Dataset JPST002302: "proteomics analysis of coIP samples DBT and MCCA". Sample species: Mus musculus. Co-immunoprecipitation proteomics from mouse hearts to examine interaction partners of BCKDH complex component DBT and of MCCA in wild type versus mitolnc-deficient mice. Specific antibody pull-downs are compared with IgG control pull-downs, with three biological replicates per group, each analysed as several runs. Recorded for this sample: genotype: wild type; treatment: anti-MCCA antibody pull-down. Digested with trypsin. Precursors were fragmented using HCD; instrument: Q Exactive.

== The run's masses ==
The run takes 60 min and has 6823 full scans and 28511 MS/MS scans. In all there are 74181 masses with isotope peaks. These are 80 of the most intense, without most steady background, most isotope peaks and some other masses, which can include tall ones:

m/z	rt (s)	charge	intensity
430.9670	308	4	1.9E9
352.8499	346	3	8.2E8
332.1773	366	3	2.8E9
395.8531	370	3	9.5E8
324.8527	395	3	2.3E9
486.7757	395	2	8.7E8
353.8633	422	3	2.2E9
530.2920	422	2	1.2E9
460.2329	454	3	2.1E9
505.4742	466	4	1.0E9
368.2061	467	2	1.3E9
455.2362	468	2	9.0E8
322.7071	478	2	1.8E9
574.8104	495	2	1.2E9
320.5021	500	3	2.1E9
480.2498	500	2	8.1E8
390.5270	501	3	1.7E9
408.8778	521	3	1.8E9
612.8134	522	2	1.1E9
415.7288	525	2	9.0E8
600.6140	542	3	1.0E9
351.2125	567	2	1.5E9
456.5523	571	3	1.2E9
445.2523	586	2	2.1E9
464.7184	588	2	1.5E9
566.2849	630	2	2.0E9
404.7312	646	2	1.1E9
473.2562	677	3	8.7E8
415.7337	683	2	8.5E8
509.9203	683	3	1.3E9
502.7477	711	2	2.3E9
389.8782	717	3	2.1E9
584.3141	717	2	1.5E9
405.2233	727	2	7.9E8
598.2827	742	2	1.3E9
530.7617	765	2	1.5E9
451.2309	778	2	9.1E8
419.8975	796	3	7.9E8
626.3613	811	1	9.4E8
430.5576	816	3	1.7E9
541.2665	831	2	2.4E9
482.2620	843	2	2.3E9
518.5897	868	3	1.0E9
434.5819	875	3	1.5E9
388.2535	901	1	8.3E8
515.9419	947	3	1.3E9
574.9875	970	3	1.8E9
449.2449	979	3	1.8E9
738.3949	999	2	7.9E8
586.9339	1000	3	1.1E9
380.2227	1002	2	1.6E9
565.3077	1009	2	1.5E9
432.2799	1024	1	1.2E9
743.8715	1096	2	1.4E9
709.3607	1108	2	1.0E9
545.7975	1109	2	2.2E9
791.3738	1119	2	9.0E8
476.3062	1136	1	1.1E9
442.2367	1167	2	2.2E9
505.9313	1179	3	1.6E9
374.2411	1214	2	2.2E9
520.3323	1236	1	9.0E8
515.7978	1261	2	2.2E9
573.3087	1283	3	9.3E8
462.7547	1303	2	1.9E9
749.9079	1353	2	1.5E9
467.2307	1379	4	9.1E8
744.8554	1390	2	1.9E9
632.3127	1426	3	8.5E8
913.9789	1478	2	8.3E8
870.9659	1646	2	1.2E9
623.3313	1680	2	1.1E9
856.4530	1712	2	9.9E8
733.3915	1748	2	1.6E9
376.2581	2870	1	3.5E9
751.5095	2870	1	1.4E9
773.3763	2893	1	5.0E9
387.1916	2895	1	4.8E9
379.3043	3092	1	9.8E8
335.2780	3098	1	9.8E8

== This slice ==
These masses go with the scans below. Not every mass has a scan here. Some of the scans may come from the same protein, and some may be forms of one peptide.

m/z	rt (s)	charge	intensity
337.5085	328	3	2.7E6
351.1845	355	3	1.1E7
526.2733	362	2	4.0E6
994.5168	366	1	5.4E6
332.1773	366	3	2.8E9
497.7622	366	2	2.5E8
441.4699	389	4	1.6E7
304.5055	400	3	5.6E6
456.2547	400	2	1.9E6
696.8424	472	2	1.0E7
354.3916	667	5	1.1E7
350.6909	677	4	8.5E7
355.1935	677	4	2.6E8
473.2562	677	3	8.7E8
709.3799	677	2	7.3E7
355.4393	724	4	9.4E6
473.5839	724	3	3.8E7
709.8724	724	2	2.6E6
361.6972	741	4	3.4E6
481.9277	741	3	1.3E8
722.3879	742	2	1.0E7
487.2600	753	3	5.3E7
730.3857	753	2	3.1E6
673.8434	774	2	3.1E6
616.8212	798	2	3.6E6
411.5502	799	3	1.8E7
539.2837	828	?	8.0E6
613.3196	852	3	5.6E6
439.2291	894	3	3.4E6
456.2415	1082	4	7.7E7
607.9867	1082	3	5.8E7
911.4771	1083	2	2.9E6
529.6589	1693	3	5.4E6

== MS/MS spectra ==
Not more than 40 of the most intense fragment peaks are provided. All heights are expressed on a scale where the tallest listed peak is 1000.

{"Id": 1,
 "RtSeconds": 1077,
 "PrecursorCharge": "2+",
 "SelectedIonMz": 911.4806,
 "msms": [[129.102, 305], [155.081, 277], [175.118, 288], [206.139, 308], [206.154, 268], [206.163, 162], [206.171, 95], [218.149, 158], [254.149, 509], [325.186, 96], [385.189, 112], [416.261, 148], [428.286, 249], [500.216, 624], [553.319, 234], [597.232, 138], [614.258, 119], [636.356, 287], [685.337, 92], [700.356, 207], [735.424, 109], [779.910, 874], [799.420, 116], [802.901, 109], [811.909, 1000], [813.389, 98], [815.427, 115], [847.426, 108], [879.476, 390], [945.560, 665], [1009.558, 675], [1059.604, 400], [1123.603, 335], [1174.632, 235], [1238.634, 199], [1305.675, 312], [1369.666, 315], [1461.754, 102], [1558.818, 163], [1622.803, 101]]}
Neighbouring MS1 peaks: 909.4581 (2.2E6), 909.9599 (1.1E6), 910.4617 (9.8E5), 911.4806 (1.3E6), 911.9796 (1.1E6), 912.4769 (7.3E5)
Best match: KAPGVMDNPLVM[+15.9949]HQLR
Reliability: 0.90
Protein: Myosin-6 (Myh6, Q02566)
Peak annotations:
175.118: y1
254.149: int PGV
325.186: int NPL
385.189: int PGVM
416.261: y3
500.216: int PGVMD
553.319: y4
614.258: int PGVMDN
636.356: y5-64
685.337: y11(2+)
700.356: y5
735.424: y6-64
779.910: y14-64(2+)
799.420: y6
802.901: y14-18(2+)
811.909: y14(2+)
813.389: b8
815.427: y15-64(2+)
847.426: y15(2+)
879.476: p-64(2+)
945.560: y8-64
1009.558: y8
1059.604: y9-64
1123.603: y9
1174.632: y10-64
1238.634: y10
1305.675: y11-64
1369.666: y11
1461.754: y13-64
1558.818: y14-64
1622.803: y14

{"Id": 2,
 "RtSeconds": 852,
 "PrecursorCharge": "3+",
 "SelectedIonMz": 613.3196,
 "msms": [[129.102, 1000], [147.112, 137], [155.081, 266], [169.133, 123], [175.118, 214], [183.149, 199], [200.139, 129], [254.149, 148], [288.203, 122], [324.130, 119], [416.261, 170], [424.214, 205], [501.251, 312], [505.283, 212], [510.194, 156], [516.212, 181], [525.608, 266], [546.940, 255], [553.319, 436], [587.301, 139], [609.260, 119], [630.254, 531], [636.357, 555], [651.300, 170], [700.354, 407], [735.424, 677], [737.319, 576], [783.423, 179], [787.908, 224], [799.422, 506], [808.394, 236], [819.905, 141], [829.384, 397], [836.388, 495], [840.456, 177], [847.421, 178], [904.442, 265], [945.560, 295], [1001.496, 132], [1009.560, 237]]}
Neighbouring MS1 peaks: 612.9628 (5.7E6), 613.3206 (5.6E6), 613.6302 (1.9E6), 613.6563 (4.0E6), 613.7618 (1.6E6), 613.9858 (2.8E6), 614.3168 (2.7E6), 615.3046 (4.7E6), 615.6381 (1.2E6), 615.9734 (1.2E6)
Relative to scan 1, the neutral mass is about 15.99 Da heavier. Recurring here: scan 1's y1, y3, y4, y5, y6 and y8. Moved by the same mass, divided by the ion's charge: scan 1's b8 to 829.384, y14(2+) to 819.905.
Best match: KAPGVM[+15.9949]DNPLVM[+15.9949]HQLR
Reliability: 0.99
Protein: Myosin-6 (Myh6, Q02566)
Peak annotations:
175.118: y1
200.139: b2
254.149: int PGV
288.203: y2
416.261: y3
505.283: y8(2+)
516.212: int PGVM[+15.9949]D
546.940: y14(3+)
553.319: y4
630.254: int PGVM[+15.9949]DN
636.357: y5-64
700.354: y5
735.424: y6-64
787.908: y14-64(2+)
799.422: y6
819.905: y14(2+)
829.384: b8
945.560: y8-64
1009.560: y8
Likely interfering peptide: AGVGEHADVPGPVM[+15.9949]VEEK, charge 3, m/z 612.97; its peaks: y1 147.112, y5 651.300, b8 737.319, b9 836.388, y7 847.421, y8 904.442, y9 1001.496

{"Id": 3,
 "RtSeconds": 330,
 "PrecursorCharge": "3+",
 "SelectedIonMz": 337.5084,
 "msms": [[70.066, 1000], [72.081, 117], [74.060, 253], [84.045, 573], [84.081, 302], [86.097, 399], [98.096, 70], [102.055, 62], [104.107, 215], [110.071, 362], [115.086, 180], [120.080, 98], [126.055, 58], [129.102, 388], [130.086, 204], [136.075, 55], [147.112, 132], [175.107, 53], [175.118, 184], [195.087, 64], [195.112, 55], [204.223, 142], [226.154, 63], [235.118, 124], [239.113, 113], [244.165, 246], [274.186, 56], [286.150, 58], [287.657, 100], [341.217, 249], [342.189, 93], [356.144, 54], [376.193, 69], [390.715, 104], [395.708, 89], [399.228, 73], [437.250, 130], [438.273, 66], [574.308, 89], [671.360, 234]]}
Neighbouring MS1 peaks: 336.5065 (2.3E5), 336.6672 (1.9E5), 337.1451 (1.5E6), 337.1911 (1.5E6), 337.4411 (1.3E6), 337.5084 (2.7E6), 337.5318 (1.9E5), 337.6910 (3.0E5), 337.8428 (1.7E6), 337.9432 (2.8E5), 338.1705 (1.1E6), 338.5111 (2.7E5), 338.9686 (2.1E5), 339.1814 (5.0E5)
Best match: unassigned

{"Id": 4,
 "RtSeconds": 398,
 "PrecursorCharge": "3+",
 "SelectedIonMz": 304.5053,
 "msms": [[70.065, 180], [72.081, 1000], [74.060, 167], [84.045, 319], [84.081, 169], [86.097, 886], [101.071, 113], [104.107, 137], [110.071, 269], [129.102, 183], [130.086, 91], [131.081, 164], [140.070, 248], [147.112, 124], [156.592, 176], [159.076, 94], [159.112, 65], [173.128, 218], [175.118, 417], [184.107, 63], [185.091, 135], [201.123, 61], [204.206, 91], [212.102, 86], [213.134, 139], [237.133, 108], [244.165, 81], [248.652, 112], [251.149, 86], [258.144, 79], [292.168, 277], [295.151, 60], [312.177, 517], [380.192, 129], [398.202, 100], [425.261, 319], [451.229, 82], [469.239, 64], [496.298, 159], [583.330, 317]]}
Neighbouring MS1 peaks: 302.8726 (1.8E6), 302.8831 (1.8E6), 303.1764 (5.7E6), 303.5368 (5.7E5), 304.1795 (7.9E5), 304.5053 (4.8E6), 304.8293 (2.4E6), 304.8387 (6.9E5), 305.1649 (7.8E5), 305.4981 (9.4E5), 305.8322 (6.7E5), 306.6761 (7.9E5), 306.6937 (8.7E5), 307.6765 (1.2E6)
Best match: QTVSALHR
Reliability: 0.99
Protein: Myosin-6 (Myh6, Q02566) (or a close relative)
Peak annotations:
72.081: imm. V
74.060: imm. T
84.045: imm. Q-17
86.097: imm. L/I
101.071: a1
110.071: imm. H
131.081: int SA-28
156.592: y2(2+)
159.076: int SA
173.128: int TV-28
175.118: y1
201.123: int TV
212.102: b2-18
213.134: y3(2+)
248.652: y4(2+)
251.149: int LH
258.144: int VSA
292.168: y5(2+)
295.151: y2-17
312.177: y2
398.202: b4-18
425.261: y3
469.239: b5-18
496.298: y4
583.330: y5

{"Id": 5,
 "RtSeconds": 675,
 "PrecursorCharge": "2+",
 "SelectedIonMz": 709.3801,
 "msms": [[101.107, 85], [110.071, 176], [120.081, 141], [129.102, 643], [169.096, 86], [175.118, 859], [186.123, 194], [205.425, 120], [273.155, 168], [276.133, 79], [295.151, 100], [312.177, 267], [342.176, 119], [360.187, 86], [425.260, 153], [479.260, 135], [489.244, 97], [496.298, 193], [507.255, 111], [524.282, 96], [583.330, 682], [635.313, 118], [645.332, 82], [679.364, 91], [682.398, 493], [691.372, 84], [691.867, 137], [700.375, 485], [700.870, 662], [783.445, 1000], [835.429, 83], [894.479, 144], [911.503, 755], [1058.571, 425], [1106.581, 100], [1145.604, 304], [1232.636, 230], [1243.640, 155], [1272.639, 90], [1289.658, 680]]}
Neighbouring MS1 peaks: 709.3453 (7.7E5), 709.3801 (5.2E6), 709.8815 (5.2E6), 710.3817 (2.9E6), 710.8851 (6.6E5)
Relative to scan 4, this peptide measures about 506.25 Da heavier. The peaks in common include scan 4's y1, y2, y3, y4 and y5.
Best match: KGSSFQTVSALHR
Reliability: 0.99
Protein: Myosin-6 (Myh6, Q02566) (or a close relative)
Peak annotations:
101.107: a1
110.071: imm. H
120.081: imm. F
169.096: b2-17
175.118: y1
186.123: b2
273.155: b3
276.133: int FQ
295.151: y2-17
312.177: y2
342.176: b4-18
360.187: b4
425.260: y3
479.260: a5
489.244: b5-18
496.298: y4
507.255: b5
583.330: y5
635.313: b6
645.332: y12(2+)
682.398: y6
700.375: p-18(2+)
700.870: p-17(2+)
783.445: y7
835.429: b8
894.479: y8-17
911.503: y8
1058.571: y9
1106.581: b11
1145.604: y10
1232.636: y11
1243.640: b12
1272.639: y12-17
1289.658: y12

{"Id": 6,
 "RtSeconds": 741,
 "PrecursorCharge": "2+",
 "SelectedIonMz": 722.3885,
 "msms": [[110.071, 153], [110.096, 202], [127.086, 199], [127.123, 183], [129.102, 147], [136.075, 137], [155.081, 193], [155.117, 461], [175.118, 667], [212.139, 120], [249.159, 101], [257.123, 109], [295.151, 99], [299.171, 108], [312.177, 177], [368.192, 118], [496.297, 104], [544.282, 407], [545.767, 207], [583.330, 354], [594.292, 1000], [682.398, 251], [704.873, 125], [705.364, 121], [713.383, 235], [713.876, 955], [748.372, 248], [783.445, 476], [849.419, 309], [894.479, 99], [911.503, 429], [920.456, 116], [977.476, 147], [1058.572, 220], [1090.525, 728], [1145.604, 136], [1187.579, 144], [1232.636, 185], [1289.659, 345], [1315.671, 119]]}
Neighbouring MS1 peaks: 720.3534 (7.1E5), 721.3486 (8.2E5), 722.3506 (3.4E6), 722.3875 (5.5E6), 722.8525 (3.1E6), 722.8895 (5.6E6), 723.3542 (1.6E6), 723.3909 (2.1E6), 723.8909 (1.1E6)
Relative to scan 5, this peptide measures about 26.02 Da heavier. Shared peaks include that scan's y5, y6, y7, y8, y9, y10, y11 and y12. Shifted by that mass: scan 5's b2 to 212.139, b3 to 299.171.
Best match: [+26.0157]-KGSSFQTVSALHR
Reliability: 0.90
Protein: Myosin-6 (Myh6, Q02566) (or a close relative)
Peak annotations:
110.071: imm. H
127.123: a1
155.117: b1
175.118: y1
212.139: b2
295.151: y2-17
299.171: b3
312.177: y2
368.192: b4-18
496.297: y4
583.330: y5
682.398: y6
713.383: p-18(2+)
713.876: p-17(2+)
783.445: y7
894.479: y8-17
911.503: y8
1058.572: y9
1145.604: y10
1232.636: y11
1289.659: y12

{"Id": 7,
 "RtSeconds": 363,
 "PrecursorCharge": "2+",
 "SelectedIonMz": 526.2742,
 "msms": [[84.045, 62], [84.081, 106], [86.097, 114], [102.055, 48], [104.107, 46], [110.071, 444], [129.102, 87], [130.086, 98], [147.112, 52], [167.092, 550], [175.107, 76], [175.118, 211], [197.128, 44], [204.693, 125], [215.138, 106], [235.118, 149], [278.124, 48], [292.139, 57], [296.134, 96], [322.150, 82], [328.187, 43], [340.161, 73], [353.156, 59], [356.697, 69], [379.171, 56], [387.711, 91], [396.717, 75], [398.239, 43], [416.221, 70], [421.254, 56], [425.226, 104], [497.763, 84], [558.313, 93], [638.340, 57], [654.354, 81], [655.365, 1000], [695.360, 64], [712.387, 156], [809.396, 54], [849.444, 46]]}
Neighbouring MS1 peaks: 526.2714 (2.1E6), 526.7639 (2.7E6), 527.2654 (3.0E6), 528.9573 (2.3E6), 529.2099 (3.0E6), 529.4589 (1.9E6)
Best match: TTH[+57.0215]PHFVR
Reliability: 0.60
Other candidates: TTHPH[+57.0215]FVR, probability 0.10
Too few site-determining ions to place the modification firmly.
Protein: Myosin-6 (Myh6, Q02566) (or a close relative), if the peptide is right
Peak annotations, assuming the first:
110.071: imm. H
175.107: a2
175.118: y1
235.118: int PH
278.124: int TH[+57.0215]-18
292.139: int H[+57.0215]P
296.134: int TH[+57.0215]
328.187: y5(2+)
379.171: b3-18
421.254: y3
425.226: y6(2+)
558.313: y4
638.340: y5-17
655.365: y5
849.444: y6

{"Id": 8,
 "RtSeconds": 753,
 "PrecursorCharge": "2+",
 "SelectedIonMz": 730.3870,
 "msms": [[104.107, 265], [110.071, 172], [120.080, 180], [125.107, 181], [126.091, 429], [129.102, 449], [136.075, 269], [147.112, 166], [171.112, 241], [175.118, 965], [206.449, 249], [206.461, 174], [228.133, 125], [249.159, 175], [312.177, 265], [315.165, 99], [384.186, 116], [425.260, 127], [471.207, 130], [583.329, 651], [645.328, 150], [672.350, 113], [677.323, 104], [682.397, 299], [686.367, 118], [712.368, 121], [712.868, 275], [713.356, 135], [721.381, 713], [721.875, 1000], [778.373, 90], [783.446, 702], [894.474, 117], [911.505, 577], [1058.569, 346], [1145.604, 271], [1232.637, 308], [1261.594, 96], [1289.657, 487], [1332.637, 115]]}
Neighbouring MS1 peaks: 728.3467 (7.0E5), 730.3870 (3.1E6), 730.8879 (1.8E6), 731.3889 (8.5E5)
Against scan 5, this peptide measures about 42.01 Da heavier. Shared peaks include that scan's y6, y7, y8, y9, y10, y11, y12 and y12(2+). Shifted by that mass: scan 5's b2 to 228.133, b3 to 315.165, b6 to 677.323.
Best match: [+42.0106]-KGSSFQTVSALHR
Reliability: 0.85
Protein: Myosin-6 (Myh6, Q02566) (or a close relative)
Peak annotations:
110.071: imm. H
120.080: imm. F
171.112: b1
175.118: y1
228.133: b2
312.177: y2
315.165: b3
384.186: b4-18
425.260: y3
583.329: y5
645.328: y12(2+)
677.323: b6
682.397: y6
721.381: p-18(2+)
721.875: p-17(2+)
778.373: b7
783.446: y7
894.474: y8-17
911.505: y8
1058.569: y9
1145.604: y10
1232.637: y11
1289.657: y12

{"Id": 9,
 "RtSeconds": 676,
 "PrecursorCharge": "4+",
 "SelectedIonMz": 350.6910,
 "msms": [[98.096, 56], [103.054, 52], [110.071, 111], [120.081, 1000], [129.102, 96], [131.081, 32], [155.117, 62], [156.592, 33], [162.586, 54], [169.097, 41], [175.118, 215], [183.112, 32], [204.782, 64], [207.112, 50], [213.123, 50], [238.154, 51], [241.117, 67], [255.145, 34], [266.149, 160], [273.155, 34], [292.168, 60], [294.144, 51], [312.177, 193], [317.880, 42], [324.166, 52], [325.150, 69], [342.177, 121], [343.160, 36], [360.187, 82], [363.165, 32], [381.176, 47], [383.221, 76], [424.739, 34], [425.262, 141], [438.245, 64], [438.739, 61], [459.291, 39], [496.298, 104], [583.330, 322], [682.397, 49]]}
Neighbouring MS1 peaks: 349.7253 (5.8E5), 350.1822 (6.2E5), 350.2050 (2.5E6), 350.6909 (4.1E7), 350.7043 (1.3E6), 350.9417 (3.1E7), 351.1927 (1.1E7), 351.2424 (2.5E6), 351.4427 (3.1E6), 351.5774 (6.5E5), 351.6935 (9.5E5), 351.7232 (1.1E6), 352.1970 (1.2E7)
Relative to scan 5, the neutral mass is about 18.01 Da lighter. The peaks in common include scan 5's b3, b4, y1, y2, y3, y4, y5 and y6.
Best match: KGSSFQT[-18.0106]VSALHR
Reliability: 0.85
Protein: Myosin-6 (Myh6, Q02566) (or a close relative)
Peak annotations:
110.071: imm. H
120.081: imm. F
155.117: int T[-18.0106]V-28
156.592: y2(2+)
169.097: b2-17
175.118: y1
183.112: int T[-18.0106]V
255.145: b3-18
273.155: b3
292.168: y5(2+)
312.177: y2
342.177: b4-18
343.160: b4-17
360.187: b4
363.165: int SFQ
383.221: y7(2+)
425.262: y3
438.245: y8-18(2+)
438.739: y8-17(2+)
496.298: y4
583.330: y5
682.397: y6

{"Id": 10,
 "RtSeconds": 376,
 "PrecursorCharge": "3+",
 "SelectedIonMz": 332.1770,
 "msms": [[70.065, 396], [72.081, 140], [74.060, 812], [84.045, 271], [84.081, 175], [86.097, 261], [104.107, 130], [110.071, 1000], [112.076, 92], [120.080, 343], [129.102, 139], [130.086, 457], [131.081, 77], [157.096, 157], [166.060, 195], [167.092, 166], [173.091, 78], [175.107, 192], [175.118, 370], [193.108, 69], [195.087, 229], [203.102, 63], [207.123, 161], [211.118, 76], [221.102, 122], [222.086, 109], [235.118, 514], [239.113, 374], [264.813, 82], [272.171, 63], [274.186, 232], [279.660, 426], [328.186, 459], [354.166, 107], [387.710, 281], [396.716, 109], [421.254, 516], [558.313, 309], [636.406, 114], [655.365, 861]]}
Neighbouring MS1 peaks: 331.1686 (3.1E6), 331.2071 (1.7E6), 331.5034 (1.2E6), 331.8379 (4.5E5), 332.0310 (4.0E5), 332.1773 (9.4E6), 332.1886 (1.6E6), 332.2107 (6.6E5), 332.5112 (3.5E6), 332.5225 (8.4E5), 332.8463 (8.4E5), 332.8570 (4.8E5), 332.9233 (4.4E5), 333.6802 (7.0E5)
Best match: TTHPHFVR
Reliability: 0.99
Protein: Myosin-6 (Myh6, Q02566) (or a close relative)
Peak annotations:
70.065: imm. P
72.081: imm. V
74.060: a1
110.071: imm. H
120.080: imm. F
175.107: a2
175.118: y1
203.102: b2
207.123: int HP-28
211.118: int TH-28
221.102: int TH-18
235.118: int HP
239.113: int TH
264.813: y6(3+)
274.186: y2
279.660: y4(2+)
328.186: y5(2+)
396.716: y6(2+)
421.254: y3
558.313: y4
655.365: y5

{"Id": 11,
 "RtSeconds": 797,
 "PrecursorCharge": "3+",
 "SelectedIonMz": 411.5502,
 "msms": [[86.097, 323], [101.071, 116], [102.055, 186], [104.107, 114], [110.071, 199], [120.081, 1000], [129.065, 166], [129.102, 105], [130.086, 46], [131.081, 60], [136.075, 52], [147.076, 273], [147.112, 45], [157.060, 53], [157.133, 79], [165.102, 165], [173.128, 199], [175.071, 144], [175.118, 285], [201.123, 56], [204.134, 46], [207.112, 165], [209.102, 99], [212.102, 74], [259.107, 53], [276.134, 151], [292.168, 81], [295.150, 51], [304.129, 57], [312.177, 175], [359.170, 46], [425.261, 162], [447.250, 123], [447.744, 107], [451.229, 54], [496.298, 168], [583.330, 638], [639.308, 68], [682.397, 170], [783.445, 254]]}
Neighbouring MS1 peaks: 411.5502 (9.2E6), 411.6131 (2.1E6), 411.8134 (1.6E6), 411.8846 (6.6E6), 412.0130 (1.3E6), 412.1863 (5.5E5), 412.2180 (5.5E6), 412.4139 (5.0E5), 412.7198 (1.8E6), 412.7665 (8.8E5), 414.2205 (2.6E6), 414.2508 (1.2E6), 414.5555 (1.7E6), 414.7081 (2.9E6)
Compared with scan 5, the neutral mass is about 185.12 Da lighter. The peaks in common include scan 5's y1, y2, y3, y4, y5, y6 and y7. Shifted by that mass: that scan's b4 to 175.071 (b2 here).
Best match: SSFQTVSALHR
Reliability: 0.99
Protein: Myosin-6 (Myh6, Q02566) (or a close relative)
Peak annotations:
86.097: imm. L/I
101.071: imm. Q
110.071: imm. H
120.081: imm. F
147.076: a2
157.060: b2-18
173.128: int TV-28
175.071: b2
175.118: y1
201.123: int TV
276.134: int FQ
292.168: y5(2+)
295.150: y2-17
304.129: b3-18
312.177: y2
425.261: y3
447.250: y8-18(2+)
447.744: y8-17(2+)
496.298: y4
583.330: y5
682.397: y6
783.445: y7

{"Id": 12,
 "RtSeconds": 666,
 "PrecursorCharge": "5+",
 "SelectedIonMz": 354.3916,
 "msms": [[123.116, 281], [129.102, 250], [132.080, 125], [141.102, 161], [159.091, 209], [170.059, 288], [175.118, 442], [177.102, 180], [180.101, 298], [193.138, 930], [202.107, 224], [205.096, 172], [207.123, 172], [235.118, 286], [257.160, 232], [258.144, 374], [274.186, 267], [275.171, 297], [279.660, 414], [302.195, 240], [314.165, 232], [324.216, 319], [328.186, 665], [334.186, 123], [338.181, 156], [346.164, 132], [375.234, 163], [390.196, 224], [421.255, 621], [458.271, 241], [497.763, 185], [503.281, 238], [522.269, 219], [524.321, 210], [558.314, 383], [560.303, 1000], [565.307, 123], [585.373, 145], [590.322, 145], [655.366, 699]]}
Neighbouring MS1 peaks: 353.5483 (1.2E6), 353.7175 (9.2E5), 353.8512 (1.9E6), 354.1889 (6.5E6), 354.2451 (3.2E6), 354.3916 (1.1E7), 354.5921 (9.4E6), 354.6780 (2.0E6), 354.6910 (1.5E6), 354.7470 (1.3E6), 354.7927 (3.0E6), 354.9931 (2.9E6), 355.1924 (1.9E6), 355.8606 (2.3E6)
Compared with scan 10, this peptide measures about 773.41 Da heavier. The peaks in common include scan 10's y1, y2, y3, y4, y4(2+), y5 and y5(2+).
Best match: LM[+15.9949]TNLK[+57.0215]TTHPHFVR
Reliability: 0.85
Protein: Myosin-6 (Myh6, Q02566)
Peak annotations:
175.118: y1
257.160: y2-17
274.186: y2
279.660: y4(2+)
328.186: y5(2+)
421.255: y3
497.763: y8(2+)
558.314: y4
590.322: y9(2+)
655.366: y5

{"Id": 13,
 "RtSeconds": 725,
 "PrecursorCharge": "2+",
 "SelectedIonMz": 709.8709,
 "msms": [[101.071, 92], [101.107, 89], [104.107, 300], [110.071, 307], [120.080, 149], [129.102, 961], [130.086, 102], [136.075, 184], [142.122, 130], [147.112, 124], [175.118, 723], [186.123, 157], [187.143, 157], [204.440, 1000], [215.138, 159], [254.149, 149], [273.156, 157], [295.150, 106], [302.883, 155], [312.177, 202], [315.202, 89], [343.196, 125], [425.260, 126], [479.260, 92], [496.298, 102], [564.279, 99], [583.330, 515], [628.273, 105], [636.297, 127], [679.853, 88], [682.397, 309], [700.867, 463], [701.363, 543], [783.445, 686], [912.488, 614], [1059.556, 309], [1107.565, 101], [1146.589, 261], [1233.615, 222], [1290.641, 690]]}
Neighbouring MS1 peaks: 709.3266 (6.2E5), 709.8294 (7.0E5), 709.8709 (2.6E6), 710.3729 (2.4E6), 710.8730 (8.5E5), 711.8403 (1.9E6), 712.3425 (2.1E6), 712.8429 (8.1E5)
Compared with scan 5, this peptide measures about 0.98 Da heavier. The peaks in common include that scan's b3, y1, y2, y3, y4, y5, y6 and y7. Shifted by that mass: that scan's b6 to 636.297, b11 to 1107.565, y8 to 912.488, y9 to 1059.556, y10 to 1146.589.
Best match: KGSSFQ[+0.9840]TVSALHR
Reliability: 0.99
Protein: Myosin-6 (Myh6, Q02566) (or a close relative)
Peak annotations:
101.107: a1
110.071: imm. H
120.080: imm. F
175.118: y1
186.123: b2
273.156: b3
295.150: y2-17
312.177: y2
425.260: y3
496.298: y4
583.330: y5
636.297: b6
682.397: y6
700.867: p-18(2+)
701.363: p-17(2+)
783.445: y7
912.488: y8
1059.556: y9
1107.565: b11
1146.589: y10
1233.615: y11
1290.641: y12

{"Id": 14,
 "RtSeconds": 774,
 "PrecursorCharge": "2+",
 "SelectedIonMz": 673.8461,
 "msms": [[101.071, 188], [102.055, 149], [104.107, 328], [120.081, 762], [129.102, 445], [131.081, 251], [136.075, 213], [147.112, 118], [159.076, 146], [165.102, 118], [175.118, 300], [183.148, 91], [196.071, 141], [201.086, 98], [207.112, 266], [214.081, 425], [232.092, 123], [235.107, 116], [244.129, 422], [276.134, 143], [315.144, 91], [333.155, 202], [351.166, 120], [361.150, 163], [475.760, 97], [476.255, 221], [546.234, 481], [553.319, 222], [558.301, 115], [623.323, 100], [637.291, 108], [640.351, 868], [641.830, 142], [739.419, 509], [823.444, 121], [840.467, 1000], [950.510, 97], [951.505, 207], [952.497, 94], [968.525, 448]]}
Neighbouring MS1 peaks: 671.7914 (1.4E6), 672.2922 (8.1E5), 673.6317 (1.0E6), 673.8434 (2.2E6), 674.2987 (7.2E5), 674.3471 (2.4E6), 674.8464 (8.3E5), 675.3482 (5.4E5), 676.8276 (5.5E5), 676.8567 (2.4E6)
Best match: GSSFQTVSALH[+57.0215]R
Reliability: 0.70
Protein: Myosin-6 (Myh6, Q02566) (or a close relative), if the peptide is right
Peak annotations:
101.071: imm. Q
120.081: imm. F
131.081: int SA-28
159.076: int SA
175.118: y1
207.112: int SF-28
214.081: b3-18
232.092: b3
235.107: int SF
276.134: int FQ
361.150: b4-18
475.760: y8-18(2+)
476.255: y8-17(2+)
553.319: y4
558.301: y9(2+)
623.323: y5-17
640.351: y5
739.419: y6
823.444: y7-17
840.467: y7
950.510: y8-18
951.505: y8-17
968.525: y8

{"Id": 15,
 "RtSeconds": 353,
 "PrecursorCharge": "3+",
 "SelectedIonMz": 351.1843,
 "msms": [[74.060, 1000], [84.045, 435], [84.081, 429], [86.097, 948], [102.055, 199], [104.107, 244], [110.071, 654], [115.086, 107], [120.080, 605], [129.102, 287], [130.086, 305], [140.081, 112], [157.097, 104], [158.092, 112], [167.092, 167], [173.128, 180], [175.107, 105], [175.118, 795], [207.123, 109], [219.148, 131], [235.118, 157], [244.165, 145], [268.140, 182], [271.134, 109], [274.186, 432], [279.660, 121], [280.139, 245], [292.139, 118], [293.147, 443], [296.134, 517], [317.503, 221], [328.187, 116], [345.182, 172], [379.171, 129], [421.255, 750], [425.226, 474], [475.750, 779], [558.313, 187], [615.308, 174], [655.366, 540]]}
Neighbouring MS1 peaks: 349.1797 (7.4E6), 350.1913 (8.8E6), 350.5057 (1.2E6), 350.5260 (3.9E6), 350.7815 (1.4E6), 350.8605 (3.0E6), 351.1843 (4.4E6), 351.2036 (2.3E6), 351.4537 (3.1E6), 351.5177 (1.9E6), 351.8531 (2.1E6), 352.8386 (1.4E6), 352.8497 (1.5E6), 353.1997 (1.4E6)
Against scan 10, the neutral mass is about 57.02 Da heavier. Recurring here: that scan's y1, y2, y3, y4, y4(2+), y5 and y5(2+). Shifted by that mass, divided by the ion's charge: scan 10's y6(2+) to 425.226.
Best match: TTH[+57.0215]PHFVR
Reliability: 0.90
Protein: Myosin-6 (Myh6, Q02566) (or a close relative)
Peak annotations:
74.060: a1
110.071: imm. H
120.080: imm. F
158.092: y1-17
175.107: a2
175.118: y1
207.123: int PH-28
235.118: int PH
268.140: int TH[+57.0215]-28
274.186: y2
279.660: y4(2+)
292.139: int H[+57.0215]P
296.134: int TH[+57.0215]
317.503: y7(3+)
328.187: y5(2+)
345.182: p-18(3+)
379.171: b3-18
421.255: y3
425.226: y6(2+)
475.750: y7(2+)
558.313: y4
655.366: y5

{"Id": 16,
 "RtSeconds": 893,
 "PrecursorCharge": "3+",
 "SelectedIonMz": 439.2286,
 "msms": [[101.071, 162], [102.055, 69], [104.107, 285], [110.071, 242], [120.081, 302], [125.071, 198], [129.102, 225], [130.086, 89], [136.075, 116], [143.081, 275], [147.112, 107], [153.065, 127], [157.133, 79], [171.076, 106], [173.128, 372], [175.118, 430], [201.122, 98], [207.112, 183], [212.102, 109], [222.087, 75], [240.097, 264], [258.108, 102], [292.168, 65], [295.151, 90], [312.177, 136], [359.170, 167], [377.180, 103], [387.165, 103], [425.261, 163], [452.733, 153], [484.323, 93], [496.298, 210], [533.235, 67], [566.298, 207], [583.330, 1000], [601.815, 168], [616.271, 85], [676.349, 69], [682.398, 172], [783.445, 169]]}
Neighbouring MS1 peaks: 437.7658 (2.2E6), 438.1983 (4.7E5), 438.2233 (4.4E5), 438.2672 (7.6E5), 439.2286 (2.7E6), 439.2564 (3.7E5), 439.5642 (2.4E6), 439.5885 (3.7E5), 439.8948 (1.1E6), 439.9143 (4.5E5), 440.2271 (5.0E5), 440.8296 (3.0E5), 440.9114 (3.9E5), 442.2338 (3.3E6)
Against scan 6, the neutral mass is about 128.10 Da lighter. Recurring here: that scan's y1, y2, y4, y5, y6 and y7. Moved by the same mass: scan 6's b3 to 171.076 (b2 here).
Best match: [+26.0157]-GSSFQTVSALHR
Reliability: 0.90
Protein: Myosin-6 (Myh6, Q02566) (or a close relative)
Peak annotations:
101.071: imm. Q
110.071: imm. H
120.081: imm. F
143.081: a2
153.065: b2-18
171.076: b2
173.128: int TV-28
175.118: y1
201.122: int TV
240.097: b3-18
258.108: b3
292.168: y5(2+)
295.151: y2-17
312.177: y2
359.170: int FQT-18
377.180: int FQT
387.165: b4-18
425.261: y3
496.298: y4
533.235: b5
566.298: y5-17
583.330: y5
616.271: b6-18
682.398: y6
783.445: y7

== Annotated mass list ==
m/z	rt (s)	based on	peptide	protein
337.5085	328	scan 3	unknown	-
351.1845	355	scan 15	TTH[+57.0215]PHFVR	Myh6 (or a close relative)
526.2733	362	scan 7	TTH[+57.0215]PHFVR (uncertain)	Myh6 (or a close relative), if the peptide is right
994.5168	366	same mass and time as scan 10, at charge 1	TTHPHFVR	Myh6 (or a close relative)
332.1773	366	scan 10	TTHPHFVR	Myh6 (or a close relative)
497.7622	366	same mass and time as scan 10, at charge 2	TTHPHFVR	Myh6 (or a close relative)
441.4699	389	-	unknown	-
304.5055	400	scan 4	QTVSALHR	Myh6 (or a close relative)
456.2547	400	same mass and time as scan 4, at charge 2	QTVSALHR	Myh6 (or a close relative)
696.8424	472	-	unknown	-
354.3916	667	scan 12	LM[+15.9949]TNLK[+57.0215]TTHPHFVR	Myh6
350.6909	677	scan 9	KGSSFQT[-18.0106]VSALHR	Myh6 (or a close relative)
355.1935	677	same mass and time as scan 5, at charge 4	KGSSFQTVSALHR	Myh6 (or a close relative)
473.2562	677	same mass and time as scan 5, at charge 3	KGSSFQTVSALHR	Myh6 (or a close relative)
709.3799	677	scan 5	KGSSFQTVSALHR	Myh6 (or a close relative)
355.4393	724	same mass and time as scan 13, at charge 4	KGSSFQ[+0.9840]TVSALHR	Myh6 (or a close relative)
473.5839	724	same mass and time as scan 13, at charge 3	KGSSFQ[+0.9840]TVSALHR	Myh6 (or a close relative)
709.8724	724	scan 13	KGSSFQ[+0.9840]TVSALHR	Myh6 (or a close relative)
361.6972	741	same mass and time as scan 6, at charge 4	[+26.0157]-KGSSFQTVSALHR	Myh6 (or a close relative)
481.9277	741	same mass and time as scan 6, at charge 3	[+26.0157]-KGSSFQTVSALHR	Myh6 (or a close relative)
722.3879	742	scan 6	[+26.0157]-KGSSFQTVSALHR	Myh6 (or a close relative)
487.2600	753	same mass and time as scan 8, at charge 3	[+42.0106]-KGSSFQTVSALHR	Myh6 (or a close relative)
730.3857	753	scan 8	[+42.0106]-KGSSFQTVSALHR	Myh6 (or a close relative)
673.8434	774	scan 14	GSSFQTVSALH[+57.0215]R (uncertain)	Myh6 (or a close relative), if the peptide is right
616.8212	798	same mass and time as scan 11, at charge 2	SSFQTVSALHR	Myh6 (or a close relative)
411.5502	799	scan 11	SSFQTVSALHR	Myh6 (or a close relative)
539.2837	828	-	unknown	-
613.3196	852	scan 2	KAPGVM[+15.9949]DNPLVM[+15.9949]HQLR	Myh6
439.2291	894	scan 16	[+26.0157]-GSSFQTVSALHR	Myh6 (or a close relative)
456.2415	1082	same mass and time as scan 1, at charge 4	KAPGVMDNPLVM[+15.9949]HQLR	Myh6
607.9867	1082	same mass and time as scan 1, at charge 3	KAPGVMDNPLVM[+15.9949]HQLR	Myh6
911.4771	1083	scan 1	KAPGVMDNPLVM[+15.9949]HQLR	Myh6
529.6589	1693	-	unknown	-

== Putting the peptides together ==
- Scans 1, 2, 4, 5, 6, 8, 9, 10, 11, 12, 13, 15 and 16: 7 peptides of Myosin-6 (Myh6, Q02566). These scans cover residues 642-654, 660-673 and 681-696 of its 1938 residues. 5 of the peptides could also come from a close relative. Scans 7 and 14 may belong here too.